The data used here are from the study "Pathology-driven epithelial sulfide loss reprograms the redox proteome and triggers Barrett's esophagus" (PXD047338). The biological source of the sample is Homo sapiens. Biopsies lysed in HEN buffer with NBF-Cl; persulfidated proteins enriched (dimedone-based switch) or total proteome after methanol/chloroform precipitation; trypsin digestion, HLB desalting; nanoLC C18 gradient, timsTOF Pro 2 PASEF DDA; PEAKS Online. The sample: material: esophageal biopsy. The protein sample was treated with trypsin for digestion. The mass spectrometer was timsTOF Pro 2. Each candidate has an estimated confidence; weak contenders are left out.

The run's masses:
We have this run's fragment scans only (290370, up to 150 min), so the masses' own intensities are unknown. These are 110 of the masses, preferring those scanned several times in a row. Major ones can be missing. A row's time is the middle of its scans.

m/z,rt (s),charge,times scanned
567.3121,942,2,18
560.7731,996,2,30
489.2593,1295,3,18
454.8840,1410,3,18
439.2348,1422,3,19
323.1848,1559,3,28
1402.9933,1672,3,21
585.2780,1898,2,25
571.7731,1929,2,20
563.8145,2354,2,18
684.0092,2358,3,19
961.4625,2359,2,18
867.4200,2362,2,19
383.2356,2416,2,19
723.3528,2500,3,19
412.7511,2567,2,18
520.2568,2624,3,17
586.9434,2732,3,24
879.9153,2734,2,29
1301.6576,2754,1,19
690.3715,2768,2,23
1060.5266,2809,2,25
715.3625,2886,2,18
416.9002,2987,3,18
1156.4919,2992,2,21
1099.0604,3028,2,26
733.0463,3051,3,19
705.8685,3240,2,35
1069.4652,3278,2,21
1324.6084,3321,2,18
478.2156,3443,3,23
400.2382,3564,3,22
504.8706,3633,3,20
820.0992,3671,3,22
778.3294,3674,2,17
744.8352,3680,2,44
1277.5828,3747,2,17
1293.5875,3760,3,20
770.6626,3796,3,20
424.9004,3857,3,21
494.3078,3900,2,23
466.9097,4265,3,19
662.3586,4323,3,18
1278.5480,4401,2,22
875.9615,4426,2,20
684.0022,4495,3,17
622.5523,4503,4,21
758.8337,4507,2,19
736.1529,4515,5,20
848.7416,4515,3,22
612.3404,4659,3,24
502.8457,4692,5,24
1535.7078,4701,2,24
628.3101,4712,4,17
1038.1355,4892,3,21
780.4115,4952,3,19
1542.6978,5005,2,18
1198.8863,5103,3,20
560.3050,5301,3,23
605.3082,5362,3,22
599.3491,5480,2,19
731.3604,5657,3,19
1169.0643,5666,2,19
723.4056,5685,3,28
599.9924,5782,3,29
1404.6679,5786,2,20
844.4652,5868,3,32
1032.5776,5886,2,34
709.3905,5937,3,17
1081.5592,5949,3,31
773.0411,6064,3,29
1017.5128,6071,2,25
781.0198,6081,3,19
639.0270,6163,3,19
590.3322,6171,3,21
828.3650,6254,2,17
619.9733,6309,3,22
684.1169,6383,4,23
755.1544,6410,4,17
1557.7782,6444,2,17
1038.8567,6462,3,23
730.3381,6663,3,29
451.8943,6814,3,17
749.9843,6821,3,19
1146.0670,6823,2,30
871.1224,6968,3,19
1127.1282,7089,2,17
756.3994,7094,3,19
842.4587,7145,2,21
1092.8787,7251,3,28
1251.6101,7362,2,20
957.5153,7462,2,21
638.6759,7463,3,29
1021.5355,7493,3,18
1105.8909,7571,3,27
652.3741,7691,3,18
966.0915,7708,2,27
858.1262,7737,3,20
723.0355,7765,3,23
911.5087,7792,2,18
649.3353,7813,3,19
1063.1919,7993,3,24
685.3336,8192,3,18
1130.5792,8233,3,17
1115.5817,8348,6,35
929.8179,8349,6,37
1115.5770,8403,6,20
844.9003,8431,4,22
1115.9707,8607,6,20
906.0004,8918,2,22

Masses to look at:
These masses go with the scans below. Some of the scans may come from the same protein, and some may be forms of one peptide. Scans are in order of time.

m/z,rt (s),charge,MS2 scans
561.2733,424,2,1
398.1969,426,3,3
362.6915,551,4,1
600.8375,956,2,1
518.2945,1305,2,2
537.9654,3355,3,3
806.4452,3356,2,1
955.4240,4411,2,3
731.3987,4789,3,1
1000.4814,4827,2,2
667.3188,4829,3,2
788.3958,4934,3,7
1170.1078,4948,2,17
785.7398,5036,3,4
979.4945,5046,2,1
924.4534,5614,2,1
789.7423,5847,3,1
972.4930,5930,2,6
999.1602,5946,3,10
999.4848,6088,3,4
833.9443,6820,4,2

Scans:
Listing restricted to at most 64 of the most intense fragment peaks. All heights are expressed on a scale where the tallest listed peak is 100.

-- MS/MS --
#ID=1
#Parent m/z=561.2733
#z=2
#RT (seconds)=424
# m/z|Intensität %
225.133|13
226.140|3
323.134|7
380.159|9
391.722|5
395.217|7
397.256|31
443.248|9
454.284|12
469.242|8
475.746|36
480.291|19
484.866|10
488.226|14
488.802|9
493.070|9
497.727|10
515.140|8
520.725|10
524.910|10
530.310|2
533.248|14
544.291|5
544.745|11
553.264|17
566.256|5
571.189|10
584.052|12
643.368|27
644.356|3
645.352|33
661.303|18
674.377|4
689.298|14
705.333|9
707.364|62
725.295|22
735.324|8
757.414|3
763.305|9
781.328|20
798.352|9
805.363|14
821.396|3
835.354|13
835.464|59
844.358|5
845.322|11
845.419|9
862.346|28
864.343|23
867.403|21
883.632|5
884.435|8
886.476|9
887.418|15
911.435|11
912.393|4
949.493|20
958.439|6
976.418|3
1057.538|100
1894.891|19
Potential peptides:
1. GDNKYM[+15.9949]HLK, firm
Protein: Cystatin-A (CSTA, P01040)
Marked peaks:
y3	397.256
y4-CH4SO	480.291
b8^2	488.226
y4	544.291
y5	707.364
b6	725.295
b7-CH4SO	798.352
y6	835.464
b7-NH3	845.322
b7	862.346
b8-CH4SO	911.435
y7	949.493

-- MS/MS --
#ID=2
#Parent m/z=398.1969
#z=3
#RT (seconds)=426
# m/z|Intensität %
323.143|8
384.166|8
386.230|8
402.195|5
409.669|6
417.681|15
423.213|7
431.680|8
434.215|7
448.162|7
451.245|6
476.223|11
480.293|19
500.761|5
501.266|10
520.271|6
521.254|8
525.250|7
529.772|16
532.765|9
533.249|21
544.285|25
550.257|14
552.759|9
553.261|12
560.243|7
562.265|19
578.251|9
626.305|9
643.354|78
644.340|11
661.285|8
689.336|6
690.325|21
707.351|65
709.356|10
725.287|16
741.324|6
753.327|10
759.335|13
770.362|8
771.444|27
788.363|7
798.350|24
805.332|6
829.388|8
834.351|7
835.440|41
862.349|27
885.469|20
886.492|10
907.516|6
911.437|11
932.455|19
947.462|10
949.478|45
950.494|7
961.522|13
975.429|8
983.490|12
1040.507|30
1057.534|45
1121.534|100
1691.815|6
Compared with scan 1, this peptide measures about 71.04 Da heavier. The peaks in common include scan 1's y4, y5 and y7.
Potential peptides:
1. AGDNKYM[+15.9949]HLK, firm
Protein: Cystatin-A (CSTA, P01040)
Marked peaks:
internal YM[+15.9949]H	448.162
y8-CH4SO^2	500.761
y8^2	532.765
y4	544.285
y9-NH3^2	552.759
y9-NH3^2 M+1	553.261
y5-CH4SO	643.354
y5-NH3	690.325
y5	707.351
y6-CH4SO	771.444
y6	835.440
y7-NH3	932.455
y7	949.478
y9-CH4SO	1057.534
y9	1121.534

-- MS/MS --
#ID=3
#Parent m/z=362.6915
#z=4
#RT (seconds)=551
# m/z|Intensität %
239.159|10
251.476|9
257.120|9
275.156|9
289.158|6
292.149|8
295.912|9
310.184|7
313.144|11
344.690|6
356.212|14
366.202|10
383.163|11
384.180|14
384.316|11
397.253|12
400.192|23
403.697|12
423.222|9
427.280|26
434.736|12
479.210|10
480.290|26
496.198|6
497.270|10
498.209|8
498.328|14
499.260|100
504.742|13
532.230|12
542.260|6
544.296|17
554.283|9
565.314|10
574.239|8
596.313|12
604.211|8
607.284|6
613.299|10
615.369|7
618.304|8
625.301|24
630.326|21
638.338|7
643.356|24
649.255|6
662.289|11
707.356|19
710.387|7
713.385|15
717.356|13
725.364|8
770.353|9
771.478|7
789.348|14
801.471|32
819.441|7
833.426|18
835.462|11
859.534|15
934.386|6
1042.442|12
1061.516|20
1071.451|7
Against scan 1, the neutral mass is about 326.20 Da heavier. The peaks in common include that scan's y3, y4, y5 and y6.
Potential peptides:
1. VRAGDNKYM[+15.9949]HLK, good
Protein: Cystatin-A (CSTA, P01040)
Marked peaks:
b3-NH3	310.184
y3	397.253
internal RAGD	400.192
y4-CH4SO	480.290
b5	499.260
y4	544.296
b6	613.299
y5-CH4SO	643.356
y5	707.356
y6	835.462

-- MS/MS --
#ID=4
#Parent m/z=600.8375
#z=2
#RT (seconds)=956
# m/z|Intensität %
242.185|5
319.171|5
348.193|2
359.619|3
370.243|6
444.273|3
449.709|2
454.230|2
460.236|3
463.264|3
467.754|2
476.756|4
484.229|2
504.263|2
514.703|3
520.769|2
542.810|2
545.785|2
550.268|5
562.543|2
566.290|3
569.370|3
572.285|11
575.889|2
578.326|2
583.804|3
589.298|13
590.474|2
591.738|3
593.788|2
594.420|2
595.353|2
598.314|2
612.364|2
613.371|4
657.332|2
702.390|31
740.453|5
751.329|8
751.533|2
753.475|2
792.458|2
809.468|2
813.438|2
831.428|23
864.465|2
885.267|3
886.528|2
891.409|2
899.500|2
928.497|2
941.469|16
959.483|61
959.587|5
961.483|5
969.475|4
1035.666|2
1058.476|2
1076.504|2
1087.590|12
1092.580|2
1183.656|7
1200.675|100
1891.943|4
Potential peptides:
1. LKQELQAAGSR, firm
Protein: KN motif and ankyrin repeat domain-containing protein 1 (KANK1, Q14678)
Marked peaks:
b2	242.185
y3	319.171
b3	370.243
y6-NH3	572.285
y6	589.298
b5-NH3	595.353
b5	612.364
y7	702.390
y8	831.428
y9-H2O	941.469
y9	959.483
y10	1087.590

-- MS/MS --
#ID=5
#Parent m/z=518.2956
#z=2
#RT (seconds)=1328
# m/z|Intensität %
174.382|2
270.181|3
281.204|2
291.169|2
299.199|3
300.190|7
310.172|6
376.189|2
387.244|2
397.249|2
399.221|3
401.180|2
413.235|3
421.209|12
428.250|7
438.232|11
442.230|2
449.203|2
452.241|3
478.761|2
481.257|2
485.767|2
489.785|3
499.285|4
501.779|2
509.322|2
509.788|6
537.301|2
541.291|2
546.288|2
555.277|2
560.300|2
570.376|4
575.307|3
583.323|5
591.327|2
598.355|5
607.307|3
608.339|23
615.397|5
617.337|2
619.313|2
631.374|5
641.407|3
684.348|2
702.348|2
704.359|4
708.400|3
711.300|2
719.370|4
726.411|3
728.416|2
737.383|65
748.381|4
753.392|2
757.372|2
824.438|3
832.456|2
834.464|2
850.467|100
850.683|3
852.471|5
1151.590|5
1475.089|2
Potential peptides:
1. GKLEAVQYK, firm
Protein: Cystatin-A (CSTA, P01040)
Marked peaks:
b6-NH3^2	291.169
y2	310.172
y3-NH3	421.209
b4	428.250
y3	438.232
y8^2	489.785
b5	499.285
precursor-NH3^2	509.788
y4	537.301
b6	598.355
y5	608.339
b7-H2O	708.400
y6-H2O	719.370
b7	726.411
y6	737.383
y7-H2O	832.456
y7	850.467

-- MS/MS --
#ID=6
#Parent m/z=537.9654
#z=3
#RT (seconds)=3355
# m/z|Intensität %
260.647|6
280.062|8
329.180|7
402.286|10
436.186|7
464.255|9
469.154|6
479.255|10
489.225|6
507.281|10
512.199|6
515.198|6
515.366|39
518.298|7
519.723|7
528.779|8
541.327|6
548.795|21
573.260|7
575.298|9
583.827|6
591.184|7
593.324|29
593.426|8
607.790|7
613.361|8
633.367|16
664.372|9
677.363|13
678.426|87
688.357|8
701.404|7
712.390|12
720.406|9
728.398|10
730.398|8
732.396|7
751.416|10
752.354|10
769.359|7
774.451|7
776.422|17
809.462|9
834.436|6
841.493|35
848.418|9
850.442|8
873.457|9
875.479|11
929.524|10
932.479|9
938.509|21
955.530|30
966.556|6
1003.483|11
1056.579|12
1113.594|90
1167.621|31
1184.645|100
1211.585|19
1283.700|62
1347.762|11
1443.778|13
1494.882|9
Potential peptides:
1. TQVVAGTNYYIKVR, firm
Protein: Cystatin-A (CSTA, P01040)
Marked peaks:
b3	329.180
y3	402.286
y4	515.366
y9-NH3^2	548.795
y10-H2O^2	583.827
y5	678.426
y6	841.493
y7-NH3	938.509
y7	955.530
y8	1056.579
y9	1113.594
y10-NH3	1167.621
y10	1184.645
y11	1283.700

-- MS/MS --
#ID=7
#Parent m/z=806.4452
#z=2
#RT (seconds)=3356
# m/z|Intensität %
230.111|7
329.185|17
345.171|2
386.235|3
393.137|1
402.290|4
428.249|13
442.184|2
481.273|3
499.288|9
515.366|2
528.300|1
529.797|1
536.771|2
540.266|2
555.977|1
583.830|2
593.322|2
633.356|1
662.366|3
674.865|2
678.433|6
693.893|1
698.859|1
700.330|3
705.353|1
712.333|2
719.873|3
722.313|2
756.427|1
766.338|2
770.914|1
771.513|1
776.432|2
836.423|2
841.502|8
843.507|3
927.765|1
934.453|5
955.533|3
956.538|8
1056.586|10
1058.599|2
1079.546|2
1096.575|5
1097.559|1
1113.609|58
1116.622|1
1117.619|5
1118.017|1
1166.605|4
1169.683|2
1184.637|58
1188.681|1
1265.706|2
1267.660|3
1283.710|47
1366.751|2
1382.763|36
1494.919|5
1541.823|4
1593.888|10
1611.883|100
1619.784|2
Same neutral mass as scan 6, in a different charge state and at about the same time. The peaks in common include scan 6's y4, y5, y6, y7, y8, y9, y10 and y11.
Potential peptides:
1. TQVVAGTNYYIKVR, firm
Protein: Cystatin-A (CSTA, P01040)
Marked peaks:
b2	230.111
b3	329.185
y3	402.290
b4	428.249
b5-H2O	481.273
b5	499.288
y4	515.366
y10-H2O^2	583.830
y11-H2O^2	633.356
y5	678.433
y6	841.502
b9	934.453
y7	955.533
y8	1056.586
y9-NH3	1096.575
y9	1113.609
y10	1184.637
y11-H2O	1265.706
y11	1283.710
y12	1382.763
precursor	1611.883

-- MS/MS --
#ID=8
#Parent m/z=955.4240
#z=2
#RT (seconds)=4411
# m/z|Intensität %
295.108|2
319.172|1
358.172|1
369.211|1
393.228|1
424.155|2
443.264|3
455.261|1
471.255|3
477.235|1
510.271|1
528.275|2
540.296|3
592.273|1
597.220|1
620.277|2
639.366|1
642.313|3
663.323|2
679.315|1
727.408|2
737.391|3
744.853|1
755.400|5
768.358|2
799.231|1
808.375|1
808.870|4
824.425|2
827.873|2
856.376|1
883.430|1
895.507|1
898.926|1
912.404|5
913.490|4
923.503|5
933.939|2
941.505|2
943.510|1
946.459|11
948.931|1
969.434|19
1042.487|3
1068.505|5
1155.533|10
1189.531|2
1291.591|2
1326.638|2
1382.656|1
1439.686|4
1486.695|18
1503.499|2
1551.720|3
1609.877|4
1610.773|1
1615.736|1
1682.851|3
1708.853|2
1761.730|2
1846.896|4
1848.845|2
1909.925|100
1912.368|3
Potential peptides:
1. FM[+15.9949]EPVTM[+15.9949]QESGTFAFR, good
Protein: Plexin-B2 (PLXNB2, O15031)
Marked peaks:
b2	295.108
y3	393.228
b3	424.155
y4	540.296
b5	620.277
y7-NH3	768.358
y14^2	808.375
y9	1042.487
y10	1189.531
y13	1486.695
y14	1615.736

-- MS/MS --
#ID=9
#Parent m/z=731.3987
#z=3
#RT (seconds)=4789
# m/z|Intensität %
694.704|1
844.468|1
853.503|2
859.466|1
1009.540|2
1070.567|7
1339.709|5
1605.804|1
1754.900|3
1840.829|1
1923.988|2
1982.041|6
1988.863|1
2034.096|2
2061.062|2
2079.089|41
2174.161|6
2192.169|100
Potential peptides:
1. IPGGLSEAKPATPEIQEIVDK, good
Protein: Cystatin-A (CSTA, P01040)
Marked peaks:
y7	844.468
y9	1070.567
y12	1339.709
y16	1754.900
y19	1982.041
y20-H2O	2061.062
y20	2079.089
precursor	2192.169

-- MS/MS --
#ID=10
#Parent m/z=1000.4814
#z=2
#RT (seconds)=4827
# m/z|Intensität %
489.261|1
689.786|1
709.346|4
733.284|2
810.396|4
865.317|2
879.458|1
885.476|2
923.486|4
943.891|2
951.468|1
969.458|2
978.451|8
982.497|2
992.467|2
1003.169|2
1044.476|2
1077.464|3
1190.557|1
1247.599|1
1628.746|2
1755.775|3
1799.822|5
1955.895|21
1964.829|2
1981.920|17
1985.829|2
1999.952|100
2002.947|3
Potential peptides:
1. SLPGQNEDLVLTGYQVDK plus an aluminium ion in place of three protons (+23.958 Da), site not determined, tentative
Protein: Cystatin-A (CSTA, P01040), if the peptide is right
Marked peaks:
y4	489.261
y6	709.346
y7	810.396
b8	865.317
y8	923.486
b10	1077.464
b11	1190.557
y14-NH3	1628.746
y16	1799.822

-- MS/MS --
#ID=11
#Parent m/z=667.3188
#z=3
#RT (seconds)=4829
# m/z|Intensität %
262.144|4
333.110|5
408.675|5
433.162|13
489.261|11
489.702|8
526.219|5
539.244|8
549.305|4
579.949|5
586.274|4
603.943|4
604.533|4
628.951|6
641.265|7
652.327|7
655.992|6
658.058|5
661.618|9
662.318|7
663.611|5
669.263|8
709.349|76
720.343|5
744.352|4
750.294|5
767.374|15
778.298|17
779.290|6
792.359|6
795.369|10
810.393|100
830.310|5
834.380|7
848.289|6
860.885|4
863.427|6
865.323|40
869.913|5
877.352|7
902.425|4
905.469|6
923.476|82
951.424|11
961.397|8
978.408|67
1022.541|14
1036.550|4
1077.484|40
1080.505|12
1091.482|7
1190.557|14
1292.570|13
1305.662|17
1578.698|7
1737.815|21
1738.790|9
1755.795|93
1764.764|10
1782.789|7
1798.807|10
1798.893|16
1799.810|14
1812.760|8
Potential peptides:
1. SLPGQNEDLVLTGYQVDK plus an aluminium ion in place of three protons (+23.958 Da), site not determined, good
Protein: Cystatin-A (CSTA, P01040)
Marked peaks:
y2	262.144
y4	489.261
y5	652.327
y6	709.349
b7	750.294
y7	810.393
b8-NH3	848.289
b8	865.323
y8-H2O	905.469
y8	923.476
b9-NH3	961.397
b9	978.408
y9	1022.541
b10	1077.484
b11	1190.557
b16	1738.790
y16-NH3	1782.789
y16	1799.810

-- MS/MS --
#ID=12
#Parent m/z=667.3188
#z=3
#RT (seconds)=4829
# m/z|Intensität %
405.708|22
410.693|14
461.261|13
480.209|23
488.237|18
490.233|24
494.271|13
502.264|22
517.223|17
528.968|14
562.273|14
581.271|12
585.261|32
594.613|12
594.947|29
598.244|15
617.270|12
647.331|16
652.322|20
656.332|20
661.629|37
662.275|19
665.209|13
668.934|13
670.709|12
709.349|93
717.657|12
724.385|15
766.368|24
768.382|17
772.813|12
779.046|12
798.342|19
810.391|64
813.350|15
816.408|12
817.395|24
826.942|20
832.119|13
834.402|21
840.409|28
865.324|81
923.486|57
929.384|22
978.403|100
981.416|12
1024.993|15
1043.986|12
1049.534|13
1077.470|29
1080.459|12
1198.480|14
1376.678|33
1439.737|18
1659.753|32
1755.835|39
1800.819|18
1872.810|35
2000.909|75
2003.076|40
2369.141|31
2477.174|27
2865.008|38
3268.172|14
Potential peptides:
1. SLPGQNEDLVLTGYQVDK with an aluminium ion in place of three protons (+23.958 Da) (unlocalised), tentative
Protein: Cystatin-A (CSTA, P01040), if the peptide is right
Marked peaks:
y7^2	405.708
y5	652.322
internal PGQNE[+23.9581]D	665.209
y6	709.349
y7	810.391
b8	865.324
y8	923.486
b9	978.403
b10	1077.470

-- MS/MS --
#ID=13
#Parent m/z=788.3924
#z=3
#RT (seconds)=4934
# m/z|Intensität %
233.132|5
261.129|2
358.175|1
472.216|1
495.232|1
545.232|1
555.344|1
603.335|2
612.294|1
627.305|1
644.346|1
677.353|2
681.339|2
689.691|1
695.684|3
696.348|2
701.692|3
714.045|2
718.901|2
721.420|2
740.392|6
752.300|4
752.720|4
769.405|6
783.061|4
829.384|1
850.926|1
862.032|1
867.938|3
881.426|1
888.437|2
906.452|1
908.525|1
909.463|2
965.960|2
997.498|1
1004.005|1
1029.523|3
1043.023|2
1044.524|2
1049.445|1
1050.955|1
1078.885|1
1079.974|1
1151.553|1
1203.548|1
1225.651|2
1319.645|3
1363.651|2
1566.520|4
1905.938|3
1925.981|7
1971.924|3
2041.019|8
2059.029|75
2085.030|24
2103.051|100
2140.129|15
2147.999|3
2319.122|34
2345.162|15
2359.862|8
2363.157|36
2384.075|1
Potential peptides: no reliable match

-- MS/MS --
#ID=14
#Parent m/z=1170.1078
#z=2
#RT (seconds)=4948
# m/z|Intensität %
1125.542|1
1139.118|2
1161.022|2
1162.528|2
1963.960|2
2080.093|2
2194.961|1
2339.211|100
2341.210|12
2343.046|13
Potential peptides:
1. M[+15.9949]IPGGLSEAKPATPEIQEIVDK, tentative
Protein: Cystatin-A (CSTA, P01040), if the peptide is right
Marked peaks:
precursor	2339.211

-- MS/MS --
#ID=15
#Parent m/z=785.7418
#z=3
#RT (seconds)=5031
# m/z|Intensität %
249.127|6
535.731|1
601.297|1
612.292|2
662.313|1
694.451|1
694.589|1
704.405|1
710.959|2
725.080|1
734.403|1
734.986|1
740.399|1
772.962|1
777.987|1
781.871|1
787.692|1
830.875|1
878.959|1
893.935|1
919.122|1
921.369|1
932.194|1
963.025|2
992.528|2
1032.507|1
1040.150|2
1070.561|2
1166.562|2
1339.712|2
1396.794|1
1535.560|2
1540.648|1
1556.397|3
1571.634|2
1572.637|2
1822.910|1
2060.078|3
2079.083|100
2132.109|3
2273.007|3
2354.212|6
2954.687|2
Potential peptides:
1. M[+31.9898]IPGGLSEAKPATPEIQEIVDK, tentative
Protein: Cystatin-A (CSTA, P01040), if the peptide is right
Marked peaks:
a2	249.127
b6	601.297
y13^2	734.403
y18^2	963.025
y9	1070.561
b12-H2O	1166.562
y12	1339.712
y20	2079.083

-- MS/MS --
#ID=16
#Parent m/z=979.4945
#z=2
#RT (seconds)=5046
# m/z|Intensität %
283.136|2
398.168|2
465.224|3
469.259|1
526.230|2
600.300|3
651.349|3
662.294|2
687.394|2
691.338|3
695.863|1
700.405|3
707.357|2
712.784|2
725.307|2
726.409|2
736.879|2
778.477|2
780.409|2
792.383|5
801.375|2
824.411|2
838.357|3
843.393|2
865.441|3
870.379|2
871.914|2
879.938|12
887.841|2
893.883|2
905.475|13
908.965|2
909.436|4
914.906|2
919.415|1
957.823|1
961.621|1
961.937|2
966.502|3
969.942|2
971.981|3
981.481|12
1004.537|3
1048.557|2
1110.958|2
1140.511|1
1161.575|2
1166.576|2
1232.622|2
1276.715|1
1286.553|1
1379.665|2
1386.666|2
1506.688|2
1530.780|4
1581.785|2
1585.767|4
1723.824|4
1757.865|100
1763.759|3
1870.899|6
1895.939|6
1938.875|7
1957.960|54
Potential peptides: no reliable match

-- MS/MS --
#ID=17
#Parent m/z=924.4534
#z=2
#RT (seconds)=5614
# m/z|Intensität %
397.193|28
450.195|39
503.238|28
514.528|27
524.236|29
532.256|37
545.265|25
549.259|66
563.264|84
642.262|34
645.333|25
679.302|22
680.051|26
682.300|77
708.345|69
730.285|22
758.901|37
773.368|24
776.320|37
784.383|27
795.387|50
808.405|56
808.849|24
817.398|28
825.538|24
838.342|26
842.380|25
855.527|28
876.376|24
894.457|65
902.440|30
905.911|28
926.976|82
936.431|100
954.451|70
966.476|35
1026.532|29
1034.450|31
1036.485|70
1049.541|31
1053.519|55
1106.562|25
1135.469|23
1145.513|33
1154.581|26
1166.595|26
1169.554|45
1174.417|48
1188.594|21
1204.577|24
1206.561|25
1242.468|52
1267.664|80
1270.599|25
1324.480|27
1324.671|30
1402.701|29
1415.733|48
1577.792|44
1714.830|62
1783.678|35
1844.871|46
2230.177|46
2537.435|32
Potential peptides:
1. SLPGQNEDLVLTGYQVD, good
Protein: Cystatin-A (CSTA, P01040)
Marked peaks:
internal TGYQ	450.195
y4	524.236
y6	682.300
y7	795.387
y8	894.457
b9-H2O	936.431
b9	954.451
b10-NH3	1036.485
b10	1053.519
b11	1166.595
b12	1267.664
b13	1324.671

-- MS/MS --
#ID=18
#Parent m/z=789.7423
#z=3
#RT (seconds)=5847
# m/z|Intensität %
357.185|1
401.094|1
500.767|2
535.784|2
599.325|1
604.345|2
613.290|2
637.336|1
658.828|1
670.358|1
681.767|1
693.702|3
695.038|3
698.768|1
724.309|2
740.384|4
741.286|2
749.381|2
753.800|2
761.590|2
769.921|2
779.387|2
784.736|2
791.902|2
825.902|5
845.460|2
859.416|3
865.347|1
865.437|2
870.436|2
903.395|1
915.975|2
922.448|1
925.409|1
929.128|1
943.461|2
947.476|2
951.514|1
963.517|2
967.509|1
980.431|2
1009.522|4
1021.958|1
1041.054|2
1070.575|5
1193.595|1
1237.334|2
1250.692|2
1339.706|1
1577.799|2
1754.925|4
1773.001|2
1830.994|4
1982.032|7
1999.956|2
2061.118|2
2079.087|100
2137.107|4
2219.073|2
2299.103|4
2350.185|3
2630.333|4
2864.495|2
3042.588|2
Potential peptides:
1. [+27.9949]-M[+15.9949]IPGGLSEAKPATPEIQEIVDK, speculative
2. [+27.9949]-MIP[+15.9949]GGLSEAKPATPEIQEIVDK, speculative
Positional isomers that this scan does not fully resolve.
Protein: Cystatin-A (CSTA, P01040), if the peptide is right
Marked peaks, assuming the first:
y9^2	535.784
b6	613.290
y12^2	670.358
y20^3	693.702
y14^2	769.921
b18^2	947.476
y9	1070.575
y12	1339.706
y16	1754.925
y19	1982.032
y20-H2O	2061.118
y20	2079.087

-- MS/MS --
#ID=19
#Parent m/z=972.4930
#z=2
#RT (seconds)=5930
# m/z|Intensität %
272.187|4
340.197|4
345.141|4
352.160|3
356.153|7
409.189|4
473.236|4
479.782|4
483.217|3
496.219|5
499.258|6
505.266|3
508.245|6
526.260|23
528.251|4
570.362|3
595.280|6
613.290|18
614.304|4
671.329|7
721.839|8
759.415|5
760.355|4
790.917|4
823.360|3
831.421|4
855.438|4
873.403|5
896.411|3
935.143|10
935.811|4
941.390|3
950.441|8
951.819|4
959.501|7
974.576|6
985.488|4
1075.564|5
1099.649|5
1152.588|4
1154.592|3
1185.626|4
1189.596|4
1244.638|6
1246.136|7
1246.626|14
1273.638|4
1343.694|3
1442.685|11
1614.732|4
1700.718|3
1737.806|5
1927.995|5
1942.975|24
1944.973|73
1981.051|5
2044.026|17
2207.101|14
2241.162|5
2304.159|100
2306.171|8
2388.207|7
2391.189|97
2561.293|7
Potential peptides:
1. GVNTEAVSQVEAAVM[+15.9949]AVPR, tentative
Protein: KN motif and ankyrin repeat domain-containing protein 1 (KANK1, Q14678), if the peptide is right
Marked peaks:
b5-H2O	483.217
b7	671.329
y7	759.415
y9	959.501
b10	985.488
y12	1273.638

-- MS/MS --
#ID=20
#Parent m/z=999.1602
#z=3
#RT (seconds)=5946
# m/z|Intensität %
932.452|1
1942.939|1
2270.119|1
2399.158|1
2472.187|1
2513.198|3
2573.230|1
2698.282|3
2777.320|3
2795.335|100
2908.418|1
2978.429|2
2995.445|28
Potential peptides:
1. SLPGQNEDLVLTGYQVDKNKDDELTGF, good
Protein: Cystatin-A (CSTA, P01040)
Marked peaks:
y25^3	932.452
y17	1942.939
y20	2270.119
y21	2399.158
y22	2513.198
y24	2698.282
y25-H2O	2777.320
y25	2795.335
y26	2908.418
precursor	2995.445

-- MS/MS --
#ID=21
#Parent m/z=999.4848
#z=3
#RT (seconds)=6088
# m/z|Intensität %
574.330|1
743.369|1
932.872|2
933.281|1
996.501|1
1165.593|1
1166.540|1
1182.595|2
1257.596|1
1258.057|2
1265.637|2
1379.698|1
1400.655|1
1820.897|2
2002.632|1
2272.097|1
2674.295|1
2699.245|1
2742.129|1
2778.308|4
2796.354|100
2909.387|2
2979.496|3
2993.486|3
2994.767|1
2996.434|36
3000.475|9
Potential peptides:
1. SLPGQN[+0.9840]EDLVLTGYQVDKNKDDELTGF, speculative
2. SLPGQNEDLVLTGYQVDKN[+0.9840]KDDELTGF, speculative
3. SLPGQNEDLVLTGYQ[+0.9840]VDKNKDDELTGF, speculative
Positional isomers that this scan does not fully resolve.
Protein: Cystatin-A (CSTA, P01040), if the peptide is right
Marked peaks, assuming the first:
y22^2	1257.596
y24	2699.245
y25-H2O	2778.308
y25	2796.354
y26	2909.387
precursor	2996.434

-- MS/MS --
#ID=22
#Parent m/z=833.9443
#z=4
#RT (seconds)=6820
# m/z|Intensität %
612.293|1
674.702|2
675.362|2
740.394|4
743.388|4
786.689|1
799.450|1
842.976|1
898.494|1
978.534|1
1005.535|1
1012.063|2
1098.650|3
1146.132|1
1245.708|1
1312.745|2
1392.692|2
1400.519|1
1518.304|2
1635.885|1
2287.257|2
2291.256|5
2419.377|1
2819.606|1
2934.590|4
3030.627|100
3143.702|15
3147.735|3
Potential peptides:
1. [+42.0106]-M[+15.9949]IPGGLSEAKPATPEIQEIVDKVKPQLEEK, good
Protein: Cystatin-A (CSTA, P01040)
Marked peaks:
y17^3	674.702
y6	743.388
y29^4	786.689
y15^2	898.494
y27^3	978.534
y9	1098.650
y20^2	1146.132
y22^2	1245.708
y11	1312.745
y20	2291.256
y21	2419.377
y28	3030.627
y29	3143.702

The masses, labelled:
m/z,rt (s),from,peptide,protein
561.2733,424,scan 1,GDNKYM[+15.9949]HLK,CSTA
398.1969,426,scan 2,AGDNKYM[+15.9949]HLK,CSTA
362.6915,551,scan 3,VRAGDNKYM[+15.9949]HLK,CSTA
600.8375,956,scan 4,LKQELQAAGSR,KANK1
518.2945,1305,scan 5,GKLEAVQYK,CSTA
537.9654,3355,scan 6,TQVVAGTNYYIKVR,CSTA
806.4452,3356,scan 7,TQVVAGTNYYIKVR,CSTA
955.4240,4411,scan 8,FM[+15.9949]EPVTM[+15.9949]QESGTFAFR,PLXNB2
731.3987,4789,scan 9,IPGGLSEAKPATPEIQEIVDK,CSTA
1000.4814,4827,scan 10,SLPGQNEDLVLTGYQVDK + an aluminium ion in place of three protons (+23.958 Da) (site open) (only a guess),"CSTA, if the peptide is right"
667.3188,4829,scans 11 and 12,"SLPGQNEDLVLTGYQVDK and an aluminium ion in place of three protons (+23.958 Da), position not fixed by the fragments",CSTA
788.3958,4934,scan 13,unknown,-
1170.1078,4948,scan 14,M[+15.9949]IPGGLSEAKPATPEIQEIVDK (uncertain),"CSTA, if the peptide is right"
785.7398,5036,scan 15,M[+31.9898]IPGGLSEAKPATPEIQEIVDK (only a guess),"CSTA, if the peptide is right"
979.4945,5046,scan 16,unknown,-
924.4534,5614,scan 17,SLPGQNEDLVLTGYQVD,CSTA
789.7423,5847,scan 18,[+27.9949]-M[+15.9949]IPGGLSEAKPATPEIQEIVDK (only a guess),"CSTA, if the peptide is right"
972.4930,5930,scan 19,GVNTEAVSQVEAAVM[+15.9949]AVPR (uncertain),"KANK1, if the peptide is right"
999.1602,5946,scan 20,SLPGQNEDLVLTGYQVDKNKDDELTGF,CSTA
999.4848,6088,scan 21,SLPGQN[+0.9840]EDLVLTGYQVDKNKDDELTGF (only a guess),"CSTA, if the peptide is right"
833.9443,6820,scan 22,[+42.0106]-M[+15.9949]IPGGLSEAKPATPEIQEIVDKVKPQLEEK,CSTA

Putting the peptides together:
- Scans 1, 2, 3, 5, 6, 7, 9, 11, 17, 20 and 22: 10 peptides of Cystatin-A (CSTA, P01040). These scans cover residues 1-30, 36-68 and 72-98 of its 98 residues. Scans 10, 12, 14, 15, 18 and 21 may belong here too.